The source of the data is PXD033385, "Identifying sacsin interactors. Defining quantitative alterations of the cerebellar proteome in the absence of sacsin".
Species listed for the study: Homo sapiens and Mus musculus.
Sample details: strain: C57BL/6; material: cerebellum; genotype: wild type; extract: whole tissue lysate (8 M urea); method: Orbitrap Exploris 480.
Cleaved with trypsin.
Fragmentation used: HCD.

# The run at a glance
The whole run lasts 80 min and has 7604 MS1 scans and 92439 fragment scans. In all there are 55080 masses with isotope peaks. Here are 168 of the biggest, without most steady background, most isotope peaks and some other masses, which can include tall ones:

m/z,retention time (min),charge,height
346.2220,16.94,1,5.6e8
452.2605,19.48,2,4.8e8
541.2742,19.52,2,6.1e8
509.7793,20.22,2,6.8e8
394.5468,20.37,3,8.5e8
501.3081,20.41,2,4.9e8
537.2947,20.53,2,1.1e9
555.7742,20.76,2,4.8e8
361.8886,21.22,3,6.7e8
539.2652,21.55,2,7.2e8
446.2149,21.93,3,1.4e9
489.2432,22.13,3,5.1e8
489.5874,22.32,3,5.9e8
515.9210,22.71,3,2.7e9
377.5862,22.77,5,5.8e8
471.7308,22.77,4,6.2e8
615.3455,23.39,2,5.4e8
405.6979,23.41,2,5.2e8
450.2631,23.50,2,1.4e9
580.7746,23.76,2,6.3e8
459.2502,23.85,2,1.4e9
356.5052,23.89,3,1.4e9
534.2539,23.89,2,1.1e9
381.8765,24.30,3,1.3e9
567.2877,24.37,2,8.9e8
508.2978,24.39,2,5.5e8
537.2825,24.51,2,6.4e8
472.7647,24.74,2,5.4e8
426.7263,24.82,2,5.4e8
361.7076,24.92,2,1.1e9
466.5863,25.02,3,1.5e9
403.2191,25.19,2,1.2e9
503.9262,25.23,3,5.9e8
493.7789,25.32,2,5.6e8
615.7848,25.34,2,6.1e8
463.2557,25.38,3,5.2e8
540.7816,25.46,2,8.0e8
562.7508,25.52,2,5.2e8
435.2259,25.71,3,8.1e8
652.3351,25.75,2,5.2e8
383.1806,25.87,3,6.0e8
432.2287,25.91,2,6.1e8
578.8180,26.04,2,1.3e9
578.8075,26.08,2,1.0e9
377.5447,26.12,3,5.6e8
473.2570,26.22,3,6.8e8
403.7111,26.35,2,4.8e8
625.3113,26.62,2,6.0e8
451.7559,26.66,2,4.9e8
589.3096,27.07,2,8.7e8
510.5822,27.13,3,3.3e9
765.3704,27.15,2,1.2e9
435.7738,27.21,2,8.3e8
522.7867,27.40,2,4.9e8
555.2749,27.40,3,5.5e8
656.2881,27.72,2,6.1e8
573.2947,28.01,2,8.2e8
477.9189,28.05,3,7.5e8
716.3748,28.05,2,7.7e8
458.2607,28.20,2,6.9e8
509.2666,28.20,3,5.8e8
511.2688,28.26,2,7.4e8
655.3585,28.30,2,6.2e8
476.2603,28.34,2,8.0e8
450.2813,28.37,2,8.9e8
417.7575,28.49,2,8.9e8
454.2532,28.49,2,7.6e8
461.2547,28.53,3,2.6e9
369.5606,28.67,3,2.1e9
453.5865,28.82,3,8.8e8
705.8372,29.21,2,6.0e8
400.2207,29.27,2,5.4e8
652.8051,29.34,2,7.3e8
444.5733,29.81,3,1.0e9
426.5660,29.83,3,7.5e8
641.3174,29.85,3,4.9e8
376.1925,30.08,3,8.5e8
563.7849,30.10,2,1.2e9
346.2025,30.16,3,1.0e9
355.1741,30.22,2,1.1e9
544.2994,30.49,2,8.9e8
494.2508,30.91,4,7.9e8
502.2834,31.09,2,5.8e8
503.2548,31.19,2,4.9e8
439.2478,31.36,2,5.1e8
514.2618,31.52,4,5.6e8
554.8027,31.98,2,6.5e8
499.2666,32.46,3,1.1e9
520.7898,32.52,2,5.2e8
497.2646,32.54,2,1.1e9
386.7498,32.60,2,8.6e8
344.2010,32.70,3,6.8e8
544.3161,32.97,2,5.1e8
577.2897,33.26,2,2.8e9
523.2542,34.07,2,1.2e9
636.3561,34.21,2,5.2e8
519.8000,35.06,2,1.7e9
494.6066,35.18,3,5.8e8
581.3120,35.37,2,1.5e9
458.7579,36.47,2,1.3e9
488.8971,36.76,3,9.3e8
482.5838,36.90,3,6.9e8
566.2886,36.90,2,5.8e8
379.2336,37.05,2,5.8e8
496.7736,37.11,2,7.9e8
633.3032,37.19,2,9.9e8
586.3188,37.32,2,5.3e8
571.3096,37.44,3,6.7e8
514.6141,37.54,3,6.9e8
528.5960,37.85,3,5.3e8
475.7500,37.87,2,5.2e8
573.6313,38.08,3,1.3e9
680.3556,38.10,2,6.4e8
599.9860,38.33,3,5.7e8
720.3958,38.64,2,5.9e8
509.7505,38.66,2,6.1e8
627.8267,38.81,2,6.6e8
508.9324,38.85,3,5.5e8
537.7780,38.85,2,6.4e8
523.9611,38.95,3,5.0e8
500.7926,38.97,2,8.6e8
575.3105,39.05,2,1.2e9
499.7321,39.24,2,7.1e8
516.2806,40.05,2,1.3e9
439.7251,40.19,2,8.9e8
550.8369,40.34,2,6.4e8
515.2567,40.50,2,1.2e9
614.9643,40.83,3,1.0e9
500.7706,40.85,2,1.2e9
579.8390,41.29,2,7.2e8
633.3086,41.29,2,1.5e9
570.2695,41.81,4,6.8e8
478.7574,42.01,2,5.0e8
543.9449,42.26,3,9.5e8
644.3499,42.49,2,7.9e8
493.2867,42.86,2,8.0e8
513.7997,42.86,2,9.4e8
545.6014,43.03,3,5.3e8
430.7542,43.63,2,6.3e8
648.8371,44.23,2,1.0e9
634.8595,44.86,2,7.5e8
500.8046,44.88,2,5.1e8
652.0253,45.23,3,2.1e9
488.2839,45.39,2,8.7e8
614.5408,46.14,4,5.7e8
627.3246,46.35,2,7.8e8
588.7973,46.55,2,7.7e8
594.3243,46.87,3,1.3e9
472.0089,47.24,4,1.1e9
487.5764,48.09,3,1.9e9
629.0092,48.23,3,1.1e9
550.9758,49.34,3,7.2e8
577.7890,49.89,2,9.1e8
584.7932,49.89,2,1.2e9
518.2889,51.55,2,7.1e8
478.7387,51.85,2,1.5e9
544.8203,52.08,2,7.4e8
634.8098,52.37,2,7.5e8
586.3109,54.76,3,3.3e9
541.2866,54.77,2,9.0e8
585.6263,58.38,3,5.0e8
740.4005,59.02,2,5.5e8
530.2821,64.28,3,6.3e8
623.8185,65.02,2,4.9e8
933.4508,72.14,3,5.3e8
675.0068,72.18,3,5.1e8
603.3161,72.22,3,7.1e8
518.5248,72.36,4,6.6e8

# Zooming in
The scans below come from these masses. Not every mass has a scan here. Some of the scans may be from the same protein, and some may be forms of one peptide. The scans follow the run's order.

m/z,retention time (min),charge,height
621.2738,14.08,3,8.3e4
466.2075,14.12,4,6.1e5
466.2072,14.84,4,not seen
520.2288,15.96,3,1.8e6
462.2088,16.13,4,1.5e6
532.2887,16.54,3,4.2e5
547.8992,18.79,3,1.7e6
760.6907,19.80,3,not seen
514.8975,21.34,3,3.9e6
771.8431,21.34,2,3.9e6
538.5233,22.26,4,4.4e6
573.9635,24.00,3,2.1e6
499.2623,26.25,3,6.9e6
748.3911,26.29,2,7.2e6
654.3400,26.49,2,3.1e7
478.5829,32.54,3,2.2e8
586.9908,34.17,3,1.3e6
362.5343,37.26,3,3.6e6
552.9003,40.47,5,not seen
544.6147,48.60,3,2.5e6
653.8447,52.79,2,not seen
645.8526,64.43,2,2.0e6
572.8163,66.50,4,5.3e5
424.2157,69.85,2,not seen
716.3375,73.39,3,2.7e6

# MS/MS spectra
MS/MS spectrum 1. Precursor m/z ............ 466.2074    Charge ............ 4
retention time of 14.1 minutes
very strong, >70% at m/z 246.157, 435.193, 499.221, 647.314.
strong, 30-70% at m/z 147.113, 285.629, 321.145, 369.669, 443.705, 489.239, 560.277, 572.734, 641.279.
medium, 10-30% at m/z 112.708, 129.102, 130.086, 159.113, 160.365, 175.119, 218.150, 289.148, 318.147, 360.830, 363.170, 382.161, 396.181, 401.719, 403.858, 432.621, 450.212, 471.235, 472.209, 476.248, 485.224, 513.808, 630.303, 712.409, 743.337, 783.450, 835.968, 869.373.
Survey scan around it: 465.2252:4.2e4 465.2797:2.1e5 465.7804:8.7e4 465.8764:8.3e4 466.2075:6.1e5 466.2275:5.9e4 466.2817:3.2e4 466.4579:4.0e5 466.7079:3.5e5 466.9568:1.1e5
Sequence: M[Oxidation]RHEAPMQM[Oxidation]ASAQDAR
Assignment confidence: almost certain
Fragment ions:
175.119: y1
246.157: y2
489.239: y4
560.277: y5
647.314: y6
285.629: b4++
641.279: b5
321.145: b5++
369.669: b6++
869.373: b7
435.193: b7++
499.221: b8++
572.734: b9++
382.161: b9+++
471.235: y4-H2O
472.209: y4-NH3

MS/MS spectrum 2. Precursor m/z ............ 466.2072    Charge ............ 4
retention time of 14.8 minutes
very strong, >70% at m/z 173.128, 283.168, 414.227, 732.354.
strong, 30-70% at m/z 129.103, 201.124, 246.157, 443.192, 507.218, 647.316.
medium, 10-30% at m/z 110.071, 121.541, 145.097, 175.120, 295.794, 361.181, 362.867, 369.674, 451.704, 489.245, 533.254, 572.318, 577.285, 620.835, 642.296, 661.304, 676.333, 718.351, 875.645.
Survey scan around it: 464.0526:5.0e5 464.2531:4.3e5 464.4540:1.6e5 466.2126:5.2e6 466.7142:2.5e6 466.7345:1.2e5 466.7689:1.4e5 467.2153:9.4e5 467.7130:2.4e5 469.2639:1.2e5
The same precursor as scan 1. A modification may sit on another residue here, which would move the fragments between the two sites. The peaks in common include scan 1's b6++, y1, y2, y4 and y6.
Sequence: M[Oxidation]RHEAPM[Oxidation]QMASAQDAR
Assignment confidence: almost certain
Fragment ions:
175.120: y1
246.157: y2
361.181: y3
489.245: y4
647.316: y6
718.351: y7
369.674: b6++
443.192: b7++
295.794: b7+++
507.218: b8++
577.285: b5-CH4SO
110.071: H immonium

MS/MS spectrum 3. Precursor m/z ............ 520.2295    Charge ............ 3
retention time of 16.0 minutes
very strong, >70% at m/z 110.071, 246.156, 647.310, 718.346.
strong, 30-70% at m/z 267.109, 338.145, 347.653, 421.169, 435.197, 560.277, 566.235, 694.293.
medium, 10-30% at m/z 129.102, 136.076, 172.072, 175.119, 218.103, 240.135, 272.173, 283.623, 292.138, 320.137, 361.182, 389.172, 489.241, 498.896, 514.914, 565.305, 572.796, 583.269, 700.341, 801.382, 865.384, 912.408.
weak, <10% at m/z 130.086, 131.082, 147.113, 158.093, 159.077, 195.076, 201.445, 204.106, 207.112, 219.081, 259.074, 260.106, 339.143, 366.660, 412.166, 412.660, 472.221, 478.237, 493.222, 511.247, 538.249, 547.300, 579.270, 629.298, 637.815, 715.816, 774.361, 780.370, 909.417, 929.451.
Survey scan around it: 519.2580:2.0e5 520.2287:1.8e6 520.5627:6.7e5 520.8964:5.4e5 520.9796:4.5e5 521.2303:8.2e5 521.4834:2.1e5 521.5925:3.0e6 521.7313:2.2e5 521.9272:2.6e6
Against scan 2, this peptide measures about 303.13 Da lighter. Recurring here: scan 2's y1, y2, y3, y4, y6 and y7. Shifted by that mass, divided by the ion's charge: that scan's b6++ to 218.103 (b4++ here).
Sequence: HEAPMQM[Oxidation]ASAQDAR
Assignment confidence: almost certain
Fragment ions:
175.119: y1
246.156: y2
361.182: y3
489.241: y4
560.277: y5
647.310: y6
718.346: y7
865.384: y8
267.109: b2
338.145: b3
435.197: b4
218.103: b4++
566.235: b5
283.623: b5++
694.293: b6
347.653: b6++
421.169: b7++
158.093: y1-NH3
629.298: y6-H2O
700.341: y7-H2O
801.382: y8-CH4SO
320.137: b3-H2O
412.166: b7-H2O++
412.660: b7-NH3++
498.896: precursor-CH4SO+++
131.082: int AS-CO
159.077: int AS
219.081: int M[Oxidation]A
260.106: int MQ
110.071: H immonium

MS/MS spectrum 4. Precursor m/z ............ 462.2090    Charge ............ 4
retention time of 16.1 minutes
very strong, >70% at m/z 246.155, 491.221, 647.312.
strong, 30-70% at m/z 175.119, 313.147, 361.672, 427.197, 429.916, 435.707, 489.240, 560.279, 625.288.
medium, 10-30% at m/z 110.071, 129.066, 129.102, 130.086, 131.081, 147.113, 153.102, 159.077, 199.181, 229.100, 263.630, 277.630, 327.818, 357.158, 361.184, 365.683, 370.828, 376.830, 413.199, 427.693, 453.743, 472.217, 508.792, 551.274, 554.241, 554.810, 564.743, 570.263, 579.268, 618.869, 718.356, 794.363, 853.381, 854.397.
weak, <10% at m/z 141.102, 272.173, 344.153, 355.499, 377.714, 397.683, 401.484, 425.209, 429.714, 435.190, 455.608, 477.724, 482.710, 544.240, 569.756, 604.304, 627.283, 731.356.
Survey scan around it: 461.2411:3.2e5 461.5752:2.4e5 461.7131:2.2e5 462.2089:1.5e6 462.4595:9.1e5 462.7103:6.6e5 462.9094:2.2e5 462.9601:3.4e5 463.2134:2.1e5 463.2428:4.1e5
Relative to scan 2, the neutral mass is about 15.99 Da lighter. Recurring here: scan 2's y1, y2, y3, y4, y6 and y7. Moved by the same mass, divided by the ion's charge: that scan's b6++ to 361.672.
Sequence: MRHEAPMQM[Oxidation]ASAQDAR
Assignment confidence: almost certain
Fragment ions:
175.119: y1
246.155: y2
361.184: y3
489.240: y4
560.279: y5
647.312: y6
718.356: y7
425.209: b3
554.241: b4
277.630: b4++
625.288: b5
313.147: b5++
361.672: b6++
853.381: b7
427.197: b7++
491.221: b8++
327.818: b8+++
564.743: b9++
376.830: b9+++
344.153: y3-NH3
472.217: y4-NH3
482.710: b8-NH3++
131.081: int AS-CO
159.077: int AS
229.100: int PM
357.158: int PMQ
110.071: H immonium

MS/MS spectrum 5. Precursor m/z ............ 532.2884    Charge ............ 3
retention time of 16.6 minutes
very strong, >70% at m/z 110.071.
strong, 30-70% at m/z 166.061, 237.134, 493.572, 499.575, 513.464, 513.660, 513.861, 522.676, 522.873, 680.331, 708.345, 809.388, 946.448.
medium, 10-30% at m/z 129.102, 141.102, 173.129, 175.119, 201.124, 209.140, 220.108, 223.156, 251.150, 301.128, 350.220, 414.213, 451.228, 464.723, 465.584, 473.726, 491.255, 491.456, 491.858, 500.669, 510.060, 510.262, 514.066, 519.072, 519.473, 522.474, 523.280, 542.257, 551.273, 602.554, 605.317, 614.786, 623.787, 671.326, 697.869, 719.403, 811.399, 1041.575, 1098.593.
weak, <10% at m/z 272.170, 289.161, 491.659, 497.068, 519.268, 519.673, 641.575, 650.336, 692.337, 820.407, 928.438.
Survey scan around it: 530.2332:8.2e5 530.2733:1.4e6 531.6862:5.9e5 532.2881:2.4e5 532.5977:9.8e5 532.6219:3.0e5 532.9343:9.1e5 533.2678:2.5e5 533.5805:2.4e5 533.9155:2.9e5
Sequence: LSPAQGPPQAQSSAKK
Assignment confidence: highly likely
Fragment ions:
719.403: y7
1041.575: y10
1098.593: y11
697.869: y14++
465.584: y14+++
201.124: b2
129.102: y1-H2O
605.317: y12-NH3++
173.129: a2
Apparently also in the isolation window: VHIYHHTGNNTFR [z=3] - y1 175.119, b2 237.134, b3 350.220, y6 708.345, y7 809.388, y8 946.448

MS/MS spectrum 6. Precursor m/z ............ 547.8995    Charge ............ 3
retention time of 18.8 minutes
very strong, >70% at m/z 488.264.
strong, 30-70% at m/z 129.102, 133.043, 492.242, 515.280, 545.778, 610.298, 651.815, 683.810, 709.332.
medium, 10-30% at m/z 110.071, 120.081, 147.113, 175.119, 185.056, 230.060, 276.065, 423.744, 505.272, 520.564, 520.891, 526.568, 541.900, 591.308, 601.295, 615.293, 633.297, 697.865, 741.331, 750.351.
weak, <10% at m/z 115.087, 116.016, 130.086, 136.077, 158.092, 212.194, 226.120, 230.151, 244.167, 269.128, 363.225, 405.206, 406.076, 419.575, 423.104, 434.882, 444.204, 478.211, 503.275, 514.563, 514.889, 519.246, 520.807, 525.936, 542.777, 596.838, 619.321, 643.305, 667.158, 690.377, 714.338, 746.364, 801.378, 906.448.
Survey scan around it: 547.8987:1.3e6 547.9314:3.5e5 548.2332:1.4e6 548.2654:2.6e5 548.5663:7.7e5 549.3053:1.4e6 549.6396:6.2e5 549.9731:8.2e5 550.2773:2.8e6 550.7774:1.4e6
Sequence: C[Carbamidomethyl]DM[Oxidation]EDERVVSTER
Assignment confidence: almost certain
Fragment ions:
175.119: y1
405.206: y3
492.242: y4
591.308: y5
690.377: y6
423.744: y7++
488.264: y8++
545.778: y9++
610.298: y10++
683.810: y11++
741.331: y12++
276.065: b2
423.104: b3
158.092: y1-NH3
601.295: y10-H2O++
651.815: y11-CH4SO++
709.332: y12-CH4SO++
133.043: a1
526.568: precursor-CH4SO+++
541.900: precursor-H2O+++

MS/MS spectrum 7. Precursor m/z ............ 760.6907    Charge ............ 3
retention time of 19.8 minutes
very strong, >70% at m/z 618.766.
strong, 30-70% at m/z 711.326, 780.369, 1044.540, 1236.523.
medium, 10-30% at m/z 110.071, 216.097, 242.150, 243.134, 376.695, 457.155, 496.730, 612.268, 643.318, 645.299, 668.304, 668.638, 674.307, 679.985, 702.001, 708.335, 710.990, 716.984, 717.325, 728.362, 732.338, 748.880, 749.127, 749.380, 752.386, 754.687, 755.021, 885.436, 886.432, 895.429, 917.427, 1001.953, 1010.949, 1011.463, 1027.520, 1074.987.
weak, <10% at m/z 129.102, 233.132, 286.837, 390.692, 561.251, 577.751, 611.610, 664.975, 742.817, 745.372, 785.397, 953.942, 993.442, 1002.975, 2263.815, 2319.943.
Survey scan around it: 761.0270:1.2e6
Sequence: NSRPSTHPDEDPRNTQTSQI
Assignment confidence: highly likely
Fragment ions:
1044.540: y9
643.318: b6
780.369: b7
390.692: b7++
496.730: b9++
561.251: b10++
1236.523: b11
618.766: b11++
1010.949: b18++
1074.987: b19++
242.150: y2-H2O
243.134: y2-NH3
1027.520: y9-NH3
1001.953: b18-H2O++
754.687: precursor-H2O+++
755.021: precursor-NH3+++
216.097: int NT
457.155: int PDED
110.071: H immonium

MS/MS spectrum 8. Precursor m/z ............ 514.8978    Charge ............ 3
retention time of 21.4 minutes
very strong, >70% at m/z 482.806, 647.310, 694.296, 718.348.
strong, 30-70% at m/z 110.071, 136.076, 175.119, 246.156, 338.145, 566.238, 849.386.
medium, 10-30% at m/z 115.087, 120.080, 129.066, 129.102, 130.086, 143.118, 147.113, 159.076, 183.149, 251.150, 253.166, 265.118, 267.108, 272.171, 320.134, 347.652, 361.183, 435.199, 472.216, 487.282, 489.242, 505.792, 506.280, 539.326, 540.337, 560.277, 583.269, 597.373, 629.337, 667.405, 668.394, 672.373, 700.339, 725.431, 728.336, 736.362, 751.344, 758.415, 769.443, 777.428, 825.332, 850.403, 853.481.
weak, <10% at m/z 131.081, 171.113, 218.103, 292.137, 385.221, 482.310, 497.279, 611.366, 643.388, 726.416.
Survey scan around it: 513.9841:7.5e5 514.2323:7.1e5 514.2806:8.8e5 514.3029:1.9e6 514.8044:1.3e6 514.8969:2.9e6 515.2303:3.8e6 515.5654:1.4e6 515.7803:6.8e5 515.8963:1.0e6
Relative to scan 3, this peptide measures about 16.00 Da lighter. The peaks in common include that scan's b6++, y1, y2, y3, y4, y5, y6 and y7. Shifted by that mass: that scan's y8 to 849.386.
Sequence: HEAPMQMASAQDAR
Assignment confidence: almost certain
Fragment ions:
175.119: y1
246.156: y2
361.183: y3
489.242: y4
560.277: y5
647.310: y6
718.348: y7
849.386: y8
267.108: b2
338.145: b3
435.199: b4
218.103: b4++
566.238: b5
694.296: b6
347.652: b6++
825.332: b7
472.216: y4-NH3
700.339: y7-H2O
320.134: b3-H2O
131.081: int AS-CO
159.076: int AS
110.071: H immonium

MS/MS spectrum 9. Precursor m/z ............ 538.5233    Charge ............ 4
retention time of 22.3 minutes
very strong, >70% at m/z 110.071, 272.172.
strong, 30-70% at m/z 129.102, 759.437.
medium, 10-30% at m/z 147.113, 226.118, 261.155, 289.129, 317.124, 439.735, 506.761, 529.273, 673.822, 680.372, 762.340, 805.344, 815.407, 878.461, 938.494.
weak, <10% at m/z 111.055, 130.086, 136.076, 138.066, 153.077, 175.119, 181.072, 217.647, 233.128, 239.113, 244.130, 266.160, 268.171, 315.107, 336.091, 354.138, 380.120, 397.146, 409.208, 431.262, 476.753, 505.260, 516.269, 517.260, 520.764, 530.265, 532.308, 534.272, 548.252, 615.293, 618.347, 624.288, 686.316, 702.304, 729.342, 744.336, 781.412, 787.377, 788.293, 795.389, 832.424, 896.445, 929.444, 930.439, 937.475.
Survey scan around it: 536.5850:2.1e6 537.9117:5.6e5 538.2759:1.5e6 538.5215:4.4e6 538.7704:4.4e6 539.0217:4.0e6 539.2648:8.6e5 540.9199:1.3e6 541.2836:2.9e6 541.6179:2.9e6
Sequence: HKPVTNQVECHPYLTQEK
Assignment confidence: highly likely
Fragment ions:
147.113: y1
505.260: y4
618.347: y5
781.412: y6
878.461: y7
439.735: y7++
624.288: y10++
673.822: y11++
266.160: b2
129.102: y1-H2O
130.086: y1-NH3
244.130: y4-H2O++
729.342: y12-NH3++
110.071: H immonium
136.076: Y immonium

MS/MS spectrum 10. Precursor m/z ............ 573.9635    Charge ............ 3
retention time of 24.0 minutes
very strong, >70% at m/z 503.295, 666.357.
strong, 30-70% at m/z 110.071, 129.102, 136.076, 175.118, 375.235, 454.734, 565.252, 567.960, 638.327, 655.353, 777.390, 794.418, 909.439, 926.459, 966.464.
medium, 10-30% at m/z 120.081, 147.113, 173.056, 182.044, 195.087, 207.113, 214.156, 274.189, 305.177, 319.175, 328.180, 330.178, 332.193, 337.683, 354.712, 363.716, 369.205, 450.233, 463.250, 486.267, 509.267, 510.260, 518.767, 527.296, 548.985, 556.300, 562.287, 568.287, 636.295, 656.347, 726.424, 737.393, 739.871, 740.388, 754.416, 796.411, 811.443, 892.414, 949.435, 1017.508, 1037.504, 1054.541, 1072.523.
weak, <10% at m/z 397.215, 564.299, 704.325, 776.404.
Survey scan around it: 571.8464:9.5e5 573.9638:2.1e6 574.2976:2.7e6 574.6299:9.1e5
Sequence: QLREQVGDQYQTVR
Assignment confidence: almost certain
Fragment ions:
175.118: y1
274.189: y2
375.235: y3
503.295: y4
666.357: y5
794.418: y6
909.439: y7
966.464: y8
739.871: y12++
796.411: y13++
527.296: b4
655.353: b5
328.180: b5++
754.416: b6
811.443: b7
926.459: b8
1054.541: b9
486.267: y4-NH3
776.404: y6-H2O
777.390: y6-NH3
892.414: y7-NH3
949.435: y8-NH3
510.260: b4-NH3
638.327: b5-NH3
319.175: b5-H2O++
737.393: b6-NH3
369.205: b6-NH3++
397.215: b7-H2O++
454.734: b8-H2O++
1037.504: b9-NH3
518.767: b9-H2O++
214.156: a2
726.424: a6
567.960: precursor-H2O+++
568.287: precursor-NH3+++
173.056: int GD
136.076: Y immonium

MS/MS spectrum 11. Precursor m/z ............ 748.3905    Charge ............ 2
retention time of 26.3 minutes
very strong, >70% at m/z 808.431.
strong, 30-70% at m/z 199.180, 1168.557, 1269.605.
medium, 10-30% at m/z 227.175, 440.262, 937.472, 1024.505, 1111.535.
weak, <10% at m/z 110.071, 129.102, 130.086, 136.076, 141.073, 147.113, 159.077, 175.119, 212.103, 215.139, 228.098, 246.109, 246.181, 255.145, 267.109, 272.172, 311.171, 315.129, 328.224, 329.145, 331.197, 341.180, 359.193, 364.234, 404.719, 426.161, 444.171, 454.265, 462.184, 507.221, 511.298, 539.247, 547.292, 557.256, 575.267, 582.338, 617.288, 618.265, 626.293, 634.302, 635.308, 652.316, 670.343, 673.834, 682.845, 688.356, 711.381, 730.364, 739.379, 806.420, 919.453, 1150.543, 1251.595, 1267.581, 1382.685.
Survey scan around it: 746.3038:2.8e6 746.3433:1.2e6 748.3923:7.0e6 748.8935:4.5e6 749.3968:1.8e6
Sequence: ILTGSSEPEAAPAPR
Assignment confidence: almost certain
Fragment ions:
175.119: y1
272.172: y2
440.262: y4
511.298: y5
582.338: y6
711.381: y7
808.431: y8
404.719: y8++
937.472: y9
1024.505: y10
1111.535: y11
1168.557: y12
1269.605: y13
635.308: y13++
1382.685: y14
227.175: b2
328.224: b3
688.356: b7
255.145: y2-NH3
1150.543: y12-H2O
1251.595: y13-H2O
682.845: y14-H2O++
454.265: b5-H2O
670.343: b7-H2O
199.180: a2
739.379: precursor-H2O++
159.077: int TG
215.139: int LT
228.098: int TGS-H2O
246.109: int TGS
311.171: int AAPA
359.193: int LTGS

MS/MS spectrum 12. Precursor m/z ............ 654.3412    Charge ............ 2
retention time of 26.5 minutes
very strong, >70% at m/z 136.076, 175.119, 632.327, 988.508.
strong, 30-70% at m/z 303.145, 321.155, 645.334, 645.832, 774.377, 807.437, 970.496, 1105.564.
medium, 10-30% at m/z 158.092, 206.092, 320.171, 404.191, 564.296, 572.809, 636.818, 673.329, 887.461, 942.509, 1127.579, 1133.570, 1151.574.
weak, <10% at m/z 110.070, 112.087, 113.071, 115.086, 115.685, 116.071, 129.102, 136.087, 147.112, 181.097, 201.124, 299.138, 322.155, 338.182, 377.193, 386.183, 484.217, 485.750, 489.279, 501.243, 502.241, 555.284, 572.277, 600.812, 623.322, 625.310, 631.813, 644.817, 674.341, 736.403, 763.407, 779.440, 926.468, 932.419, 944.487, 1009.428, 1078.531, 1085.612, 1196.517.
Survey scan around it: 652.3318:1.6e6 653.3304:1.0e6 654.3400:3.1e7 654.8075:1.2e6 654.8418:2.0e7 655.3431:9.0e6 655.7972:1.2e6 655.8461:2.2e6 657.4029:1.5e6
Sequence: YRTITTAYYR
Assignment confidence: almost certain
Fragment ions:
175.119: y1
338.182: y2
501.243: y3
572.277: y4
673.329: y5
774.377: y6
887.461: y7
988.508: y8
572.809: y9++
320.171: b2
736.403: b6
807.437: b7
970.496: b8
485.750: b8++
1133.570: b9
158.092: y1-NH3
321.155: y2-NH3
484.217: y3-NH3
1127.579: y9-NH3
564.296: y9-NH3++
303.145: b2-NH3
404.191: b3-NH3
779.440: a7
942.509: a8
1105.564: a9
645.334: precursor-H2O++
645.832: precursor-NH3++
112.087: R-NH3 immonium
136.076: Y immonium

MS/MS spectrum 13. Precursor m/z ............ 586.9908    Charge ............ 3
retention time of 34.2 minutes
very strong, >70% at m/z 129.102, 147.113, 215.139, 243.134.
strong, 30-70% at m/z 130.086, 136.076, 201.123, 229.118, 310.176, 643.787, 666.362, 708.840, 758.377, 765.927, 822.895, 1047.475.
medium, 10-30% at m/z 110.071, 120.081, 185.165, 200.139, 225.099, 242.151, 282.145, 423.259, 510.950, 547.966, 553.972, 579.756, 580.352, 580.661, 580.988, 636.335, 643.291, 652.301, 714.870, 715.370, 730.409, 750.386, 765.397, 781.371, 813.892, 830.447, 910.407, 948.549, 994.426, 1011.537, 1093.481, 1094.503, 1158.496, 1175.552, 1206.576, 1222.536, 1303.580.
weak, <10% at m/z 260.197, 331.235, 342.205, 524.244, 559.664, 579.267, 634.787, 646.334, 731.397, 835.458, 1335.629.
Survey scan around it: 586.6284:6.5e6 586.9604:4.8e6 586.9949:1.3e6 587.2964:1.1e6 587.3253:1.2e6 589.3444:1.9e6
Sequence: VEAKGDTDRLTLEALK
Assignment confidence: highly likely
Fragment ions:
147.113: y1
260.197: y2
331.235: y3
666.362: y12++
730.409: y13++
765.927: y14++
510.950: y14+++
830.447: y15++
553.972: y15+++
229.118: b2
714.870: b13++
750.386: b14++
129.102: y1-H2O
130.086: y1-NH3
282.145: b3-H2O
201.123: a2
580.988: precursor-H2O+++
715.370: b13++ iso1
Apparently also in the isolation window: IEVLQQHENEDIYK [z=3] - b2 243.134, y2 310.176, b3 342.205, y3 423.259, y6 781.371, y8 1047.475

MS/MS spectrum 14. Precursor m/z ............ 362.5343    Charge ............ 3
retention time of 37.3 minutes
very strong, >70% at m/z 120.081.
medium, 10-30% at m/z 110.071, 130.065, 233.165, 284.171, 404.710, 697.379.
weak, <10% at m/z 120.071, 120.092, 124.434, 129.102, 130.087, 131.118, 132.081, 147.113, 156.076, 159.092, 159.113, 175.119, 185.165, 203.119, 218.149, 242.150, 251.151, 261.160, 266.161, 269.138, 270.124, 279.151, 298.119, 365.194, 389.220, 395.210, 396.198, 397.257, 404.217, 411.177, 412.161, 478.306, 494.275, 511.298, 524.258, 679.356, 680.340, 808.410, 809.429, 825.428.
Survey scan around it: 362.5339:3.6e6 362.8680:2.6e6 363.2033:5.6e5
Sequence: FIQWNIHK
Assignment confidence: almost certain
Fragment ions:
147.113: y1
284.171: y2
397.257: y3
511.298: y4
697.379: y5
825.428: y6
261.160: b2
389.220: b3
129.102: y1-H2O
130.087: y1-NH3
266.161: y2-H2O
494.275: y4-NH3
808.410: y6-NH3
404.710: y6-NH3++
233.165: a2
242.150: int IQ
251.151: int IH
365.194: int NIH
110.071: H immonium
120.081: F immonium
159.092: W immonium

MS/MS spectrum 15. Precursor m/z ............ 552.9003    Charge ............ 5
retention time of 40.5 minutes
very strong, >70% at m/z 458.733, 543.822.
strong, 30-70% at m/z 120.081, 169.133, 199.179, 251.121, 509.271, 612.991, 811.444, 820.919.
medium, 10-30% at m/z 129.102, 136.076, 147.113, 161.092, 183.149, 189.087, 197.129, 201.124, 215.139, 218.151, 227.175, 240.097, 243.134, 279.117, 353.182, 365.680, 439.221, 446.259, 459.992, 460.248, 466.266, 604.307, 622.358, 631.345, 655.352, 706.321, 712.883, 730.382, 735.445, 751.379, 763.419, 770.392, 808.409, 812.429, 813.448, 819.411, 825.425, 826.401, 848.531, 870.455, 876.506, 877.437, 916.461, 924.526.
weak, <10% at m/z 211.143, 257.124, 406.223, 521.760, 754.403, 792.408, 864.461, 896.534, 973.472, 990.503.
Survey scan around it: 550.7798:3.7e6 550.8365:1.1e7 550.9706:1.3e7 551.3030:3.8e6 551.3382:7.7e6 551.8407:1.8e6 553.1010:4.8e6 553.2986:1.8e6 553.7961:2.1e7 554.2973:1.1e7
Sequence: QRELQVGIPVTDEAGQRLGHSVTAAK
Assignment confidence: highly likely
Fragment ions:
147.113: y1
218.151: y2
712.883: y14++
770.392: y15++
820.919: y16++
870.455: y17++
612.991: y18+++
655.352: b5
811.444: b7
406.223: b7++
924.526: b8
129.102: y1-H2O
201.124: y2-NH3
896.534: a8

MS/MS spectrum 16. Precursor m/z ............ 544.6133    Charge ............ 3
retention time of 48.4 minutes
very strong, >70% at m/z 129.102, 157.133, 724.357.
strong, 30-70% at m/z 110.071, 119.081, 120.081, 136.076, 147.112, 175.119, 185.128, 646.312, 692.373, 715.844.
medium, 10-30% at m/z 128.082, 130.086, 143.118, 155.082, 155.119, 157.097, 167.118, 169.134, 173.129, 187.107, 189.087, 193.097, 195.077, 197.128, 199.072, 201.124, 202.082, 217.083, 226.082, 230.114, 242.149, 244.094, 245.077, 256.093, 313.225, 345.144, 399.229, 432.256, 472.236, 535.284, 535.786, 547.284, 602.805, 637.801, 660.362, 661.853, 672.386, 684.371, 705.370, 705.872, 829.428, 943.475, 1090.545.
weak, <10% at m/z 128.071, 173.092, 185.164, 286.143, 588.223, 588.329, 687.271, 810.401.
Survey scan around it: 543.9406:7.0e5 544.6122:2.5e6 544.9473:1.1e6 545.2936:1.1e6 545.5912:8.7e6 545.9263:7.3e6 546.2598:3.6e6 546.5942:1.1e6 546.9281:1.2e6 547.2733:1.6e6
Sequence: ALGVSNFNHFQIER
Assignment confidence: almost certain
Fragment ions:
175.119: y1
692.373: y5
829.428: y6
943.475: y7
472.236: y7++
1090.545: y8
646.312: y10++
724.357: y12++
185.128: b2
242.149: b3
637.801: y10-NH3++
715.844: y12-NH3++
167.118: b2-H2O
157.133: a2
129.102: int GV-CO
157.097: int GV
187.107: int VS
202.082: int SN
110.071: H immonium
120.081: F immonium

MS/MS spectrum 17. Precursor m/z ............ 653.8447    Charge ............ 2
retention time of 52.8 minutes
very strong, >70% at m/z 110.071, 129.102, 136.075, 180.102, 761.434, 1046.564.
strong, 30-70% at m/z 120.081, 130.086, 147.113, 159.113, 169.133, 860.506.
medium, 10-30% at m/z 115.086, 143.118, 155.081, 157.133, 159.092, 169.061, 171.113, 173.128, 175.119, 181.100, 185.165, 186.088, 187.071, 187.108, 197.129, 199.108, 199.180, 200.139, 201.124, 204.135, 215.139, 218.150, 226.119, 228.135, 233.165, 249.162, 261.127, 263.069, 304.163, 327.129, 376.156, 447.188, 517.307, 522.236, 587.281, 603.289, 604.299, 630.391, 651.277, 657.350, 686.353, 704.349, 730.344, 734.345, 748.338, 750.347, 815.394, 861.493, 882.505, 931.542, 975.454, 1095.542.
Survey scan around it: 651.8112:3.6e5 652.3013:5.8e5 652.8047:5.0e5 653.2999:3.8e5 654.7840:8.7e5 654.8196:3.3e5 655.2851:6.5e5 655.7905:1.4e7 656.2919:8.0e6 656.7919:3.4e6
Sequence: LM[Oxidation]DAVMLQLTR
Assignment confidence: almost certain
Fragment ions:
175.119: y1
517.307: y4
630.391: y5
761.434: y6
860.506: y7
931.542: y8
1046.564: y9
261.127: b2
376.156: b3
447.188: b4
197.129: b2-CH4SO

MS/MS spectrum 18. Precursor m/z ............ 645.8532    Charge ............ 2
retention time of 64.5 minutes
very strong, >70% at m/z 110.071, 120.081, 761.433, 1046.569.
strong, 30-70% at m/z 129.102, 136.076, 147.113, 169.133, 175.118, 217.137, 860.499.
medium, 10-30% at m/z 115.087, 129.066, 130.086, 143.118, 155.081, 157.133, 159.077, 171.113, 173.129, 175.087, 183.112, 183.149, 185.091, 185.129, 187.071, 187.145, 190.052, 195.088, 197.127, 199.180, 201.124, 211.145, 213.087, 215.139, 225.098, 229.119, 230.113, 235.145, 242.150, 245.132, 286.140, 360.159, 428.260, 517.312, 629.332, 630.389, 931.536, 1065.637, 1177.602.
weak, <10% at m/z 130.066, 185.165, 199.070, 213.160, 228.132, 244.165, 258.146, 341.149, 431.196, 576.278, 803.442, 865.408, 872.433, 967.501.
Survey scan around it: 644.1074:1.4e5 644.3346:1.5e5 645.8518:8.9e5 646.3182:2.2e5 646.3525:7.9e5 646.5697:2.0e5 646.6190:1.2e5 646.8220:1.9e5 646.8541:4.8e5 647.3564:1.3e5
Against scan 17, this peptide measures about 15.98 Da lighter. Recurring here: scan 17's y1, y4, y5, y6, y7, y8 and y9. Moved by the same mass: that scan's b4 to 431.196.
Sequence: LMDAVMLQLTR
Assignment confidence: highly likely
Fragment ions:
175.118: y1
517.312: y4
630.389: y5
761.433: y6
860.499: y7
931.536: y8
1046.569: y9
1177.602: y10
245.132: b2
360.159: b3
431.196: b4
217.137: a2
286.140: int DAV

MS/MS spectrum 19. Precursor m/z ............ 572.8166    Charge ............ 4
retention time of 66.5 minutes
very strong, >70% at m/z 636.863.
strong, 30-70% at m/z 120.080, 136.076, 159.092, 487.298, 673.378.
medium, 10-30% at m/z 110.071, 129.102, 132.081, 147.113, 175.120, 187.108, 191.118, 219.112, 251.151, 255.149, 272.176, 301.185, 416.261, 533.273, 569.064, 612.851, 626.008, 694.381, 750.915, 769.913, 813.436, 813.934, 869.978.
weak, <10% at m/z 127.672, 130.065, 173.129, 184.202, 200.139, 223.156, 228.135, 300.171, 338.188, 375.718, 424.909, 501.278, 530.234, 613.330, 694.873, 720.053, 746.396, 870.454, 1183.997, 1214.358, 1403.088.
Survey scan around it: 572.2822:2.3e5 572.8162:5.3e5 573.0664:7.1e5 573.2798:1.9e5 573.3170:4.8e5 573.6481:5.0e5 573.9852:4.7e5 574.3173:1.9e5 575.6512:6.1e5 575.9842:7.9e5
Sequence: WLIHLSPGFKLDHAWAGIAR
Assignment confidence: highly likely
Fragment ions:
175.120: y1
416.261: y4
487.298: y5
673.378: y6
769.913: y14++
813.436: y15++
869.978: y16++
626.008: y17+++
300.171: b2
375.718: b6++
272.176: a2
223.156: int IH-CO
251.151: int IH
110.071: H immonium
120.080: F immonium
159.092: W immonium
813.934: y15++ iso1

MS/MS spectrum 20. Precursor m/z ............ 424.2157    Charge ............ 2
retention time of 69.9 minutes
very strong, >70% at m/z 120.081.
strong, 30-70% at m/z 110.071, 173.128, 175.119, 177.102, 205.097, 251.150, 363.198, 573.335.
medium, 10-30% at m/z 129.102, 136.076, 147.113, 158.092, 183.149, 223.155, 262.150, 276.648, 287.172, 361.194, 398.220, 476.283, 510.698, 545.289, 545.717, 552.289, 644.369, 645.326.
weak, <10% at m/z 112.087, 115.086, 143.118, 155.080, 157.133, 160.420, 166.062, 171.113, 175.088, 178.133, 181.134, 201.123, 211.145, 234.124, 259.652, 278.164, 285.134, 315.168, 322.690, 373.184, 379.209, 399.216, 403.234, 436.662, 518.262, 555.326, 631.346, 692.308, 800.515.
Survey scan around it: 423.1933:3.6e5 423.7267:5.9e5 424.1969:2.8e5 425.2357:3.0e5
Sequence: not identified

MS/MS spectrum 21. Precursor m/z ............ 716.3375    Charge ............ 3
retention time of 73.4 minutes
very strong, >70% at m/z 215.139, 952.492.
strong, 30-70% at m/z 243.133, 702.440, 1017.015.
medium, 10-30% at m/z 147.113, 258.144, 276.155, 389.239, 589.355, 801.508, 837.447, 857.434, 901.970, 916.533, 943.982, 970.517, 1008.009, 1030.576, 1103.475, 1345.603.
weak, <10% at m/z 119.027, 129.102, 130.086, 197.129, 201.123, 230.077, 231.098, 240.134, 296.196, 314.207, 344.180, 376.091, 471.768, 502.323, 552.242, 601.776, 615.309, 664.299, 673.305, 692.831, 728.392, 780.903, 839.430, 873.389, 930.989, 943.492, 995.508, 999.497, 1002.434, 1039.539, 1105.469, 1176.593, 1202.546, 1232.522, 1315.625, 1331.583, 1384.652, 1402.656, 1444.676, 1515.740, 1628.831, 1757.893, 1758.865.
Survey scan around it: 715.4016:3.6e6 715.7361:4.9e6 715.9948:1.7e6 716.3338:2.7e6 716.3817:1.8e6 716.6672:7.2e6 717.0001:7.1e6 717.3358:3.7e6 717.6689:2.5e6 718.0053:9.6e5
Sequence: ERTEEPMETEPKGAADVEK picked at isotope +1
Assignment confidence: more likely than not
Fragment ions:
147.113: y1
276.155: y2
873.389: b7
1002.434: b8
1103.475: b9
552.242: b9++
1232.522: b10
129.102: y1-H2O
130.086: y1-NH3
258.144: y2-H2O
615.309: y6-NH3

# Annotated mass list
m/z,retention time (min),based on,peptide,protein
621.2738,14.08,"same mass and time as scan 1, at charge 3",M[Oxidation]RHEAPMQM[Oxidation]ASAQDAR,Rab3c
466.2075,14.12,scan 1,M[Oxidation]RHEAPMQM[Oxidation]ASAQDAR,Rab3c
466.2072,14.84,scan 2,M[Oxidation]RHEAPM[Oxidation]QMASAQDAR,Rab3c
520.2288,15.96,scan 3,HEAPMQM[Oxidation]ASAQDAR,Rab3c
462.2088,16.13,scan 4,MRHEAPMQM[Oxidation]ASAQDAR,Rab3c
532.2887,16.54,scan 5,LSPAQGPPQAQSSAKK,Wdr91
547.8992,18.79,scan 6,C[Carbamidomethyl]DM[Oxidation]EDERVVSTER,Rab3c
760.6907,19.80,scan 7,NSRPSTHPDEDPRNTQTSQI,Abraxas2
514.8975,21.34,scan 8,HEAPMQMASAQDAR,Rab3c
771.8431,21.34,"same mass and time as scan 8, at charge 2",HEAPMQMASAQDAR,Rab3c
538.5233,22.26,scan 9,HKPVTNQVECHPYLTQEK,Akr1b10
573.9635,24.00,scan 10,QLREQVGDQYQTVR,Lamb2
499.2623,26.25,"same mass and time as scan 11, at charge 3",ILTGSSEPEAAPAPR,Pcsk1n
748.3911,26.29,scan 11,ILTGSSEPEAAPAPR,Pcsk1n
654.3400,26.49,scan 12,YRTITTAYYR,Rab3c (or a close relative)
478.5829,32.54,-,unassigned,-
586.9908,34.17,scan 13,VEAKGDTDRLTLEALK,Arpin
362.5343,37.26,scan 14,FIQWNIHK,Wdr91
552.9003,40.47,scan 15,QRELQVGIPVTDEAGQRLGHSVTAAK,Sfxn3
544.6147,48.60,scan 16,ALGVSNFNHFQIER,Akr1b10 (or a close relative)
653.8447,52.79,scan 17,LM[Oxidation]DAVMLQLTR,Rogdi
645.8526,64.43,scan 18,LMDAVMLQLTR,Rogdi
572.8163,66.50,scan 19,WLIHLSPGFKLDHAWAGIAR,Bles03
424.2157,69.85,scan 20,unassigned,-
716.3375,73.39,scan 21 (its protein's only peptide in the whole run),ERTEEPMETEPKGAADVEK picked at isotope +1 (uncertain),"CHD4, if the peptide is right (rests on one peptide)"

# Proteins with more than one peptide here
- Scans 1, 2, 3, 4, 6, 8 and 12: 4 peptides of Ras-related protein Rab-3C (Rab3c, P62823). These scans cover residues 1-16, 92-101 and 145-157 of its 227 residues. 1 of the peptides could also come from a close relative.
- Scans 5 and 14: 2 peptides of WD repeat-containing protein 91 (Wdr91, Q7TMQ7). These scans cover residues 277-292 and 629-636 of its 748 residues.
- Scans 9 and 16: 2 peptides of aldose reductase (Akr1b10, Q8BIV6). These scans cover residues 156-169 and 178-195 of its 316 residues. 1 of the peptides could also come from a close relative.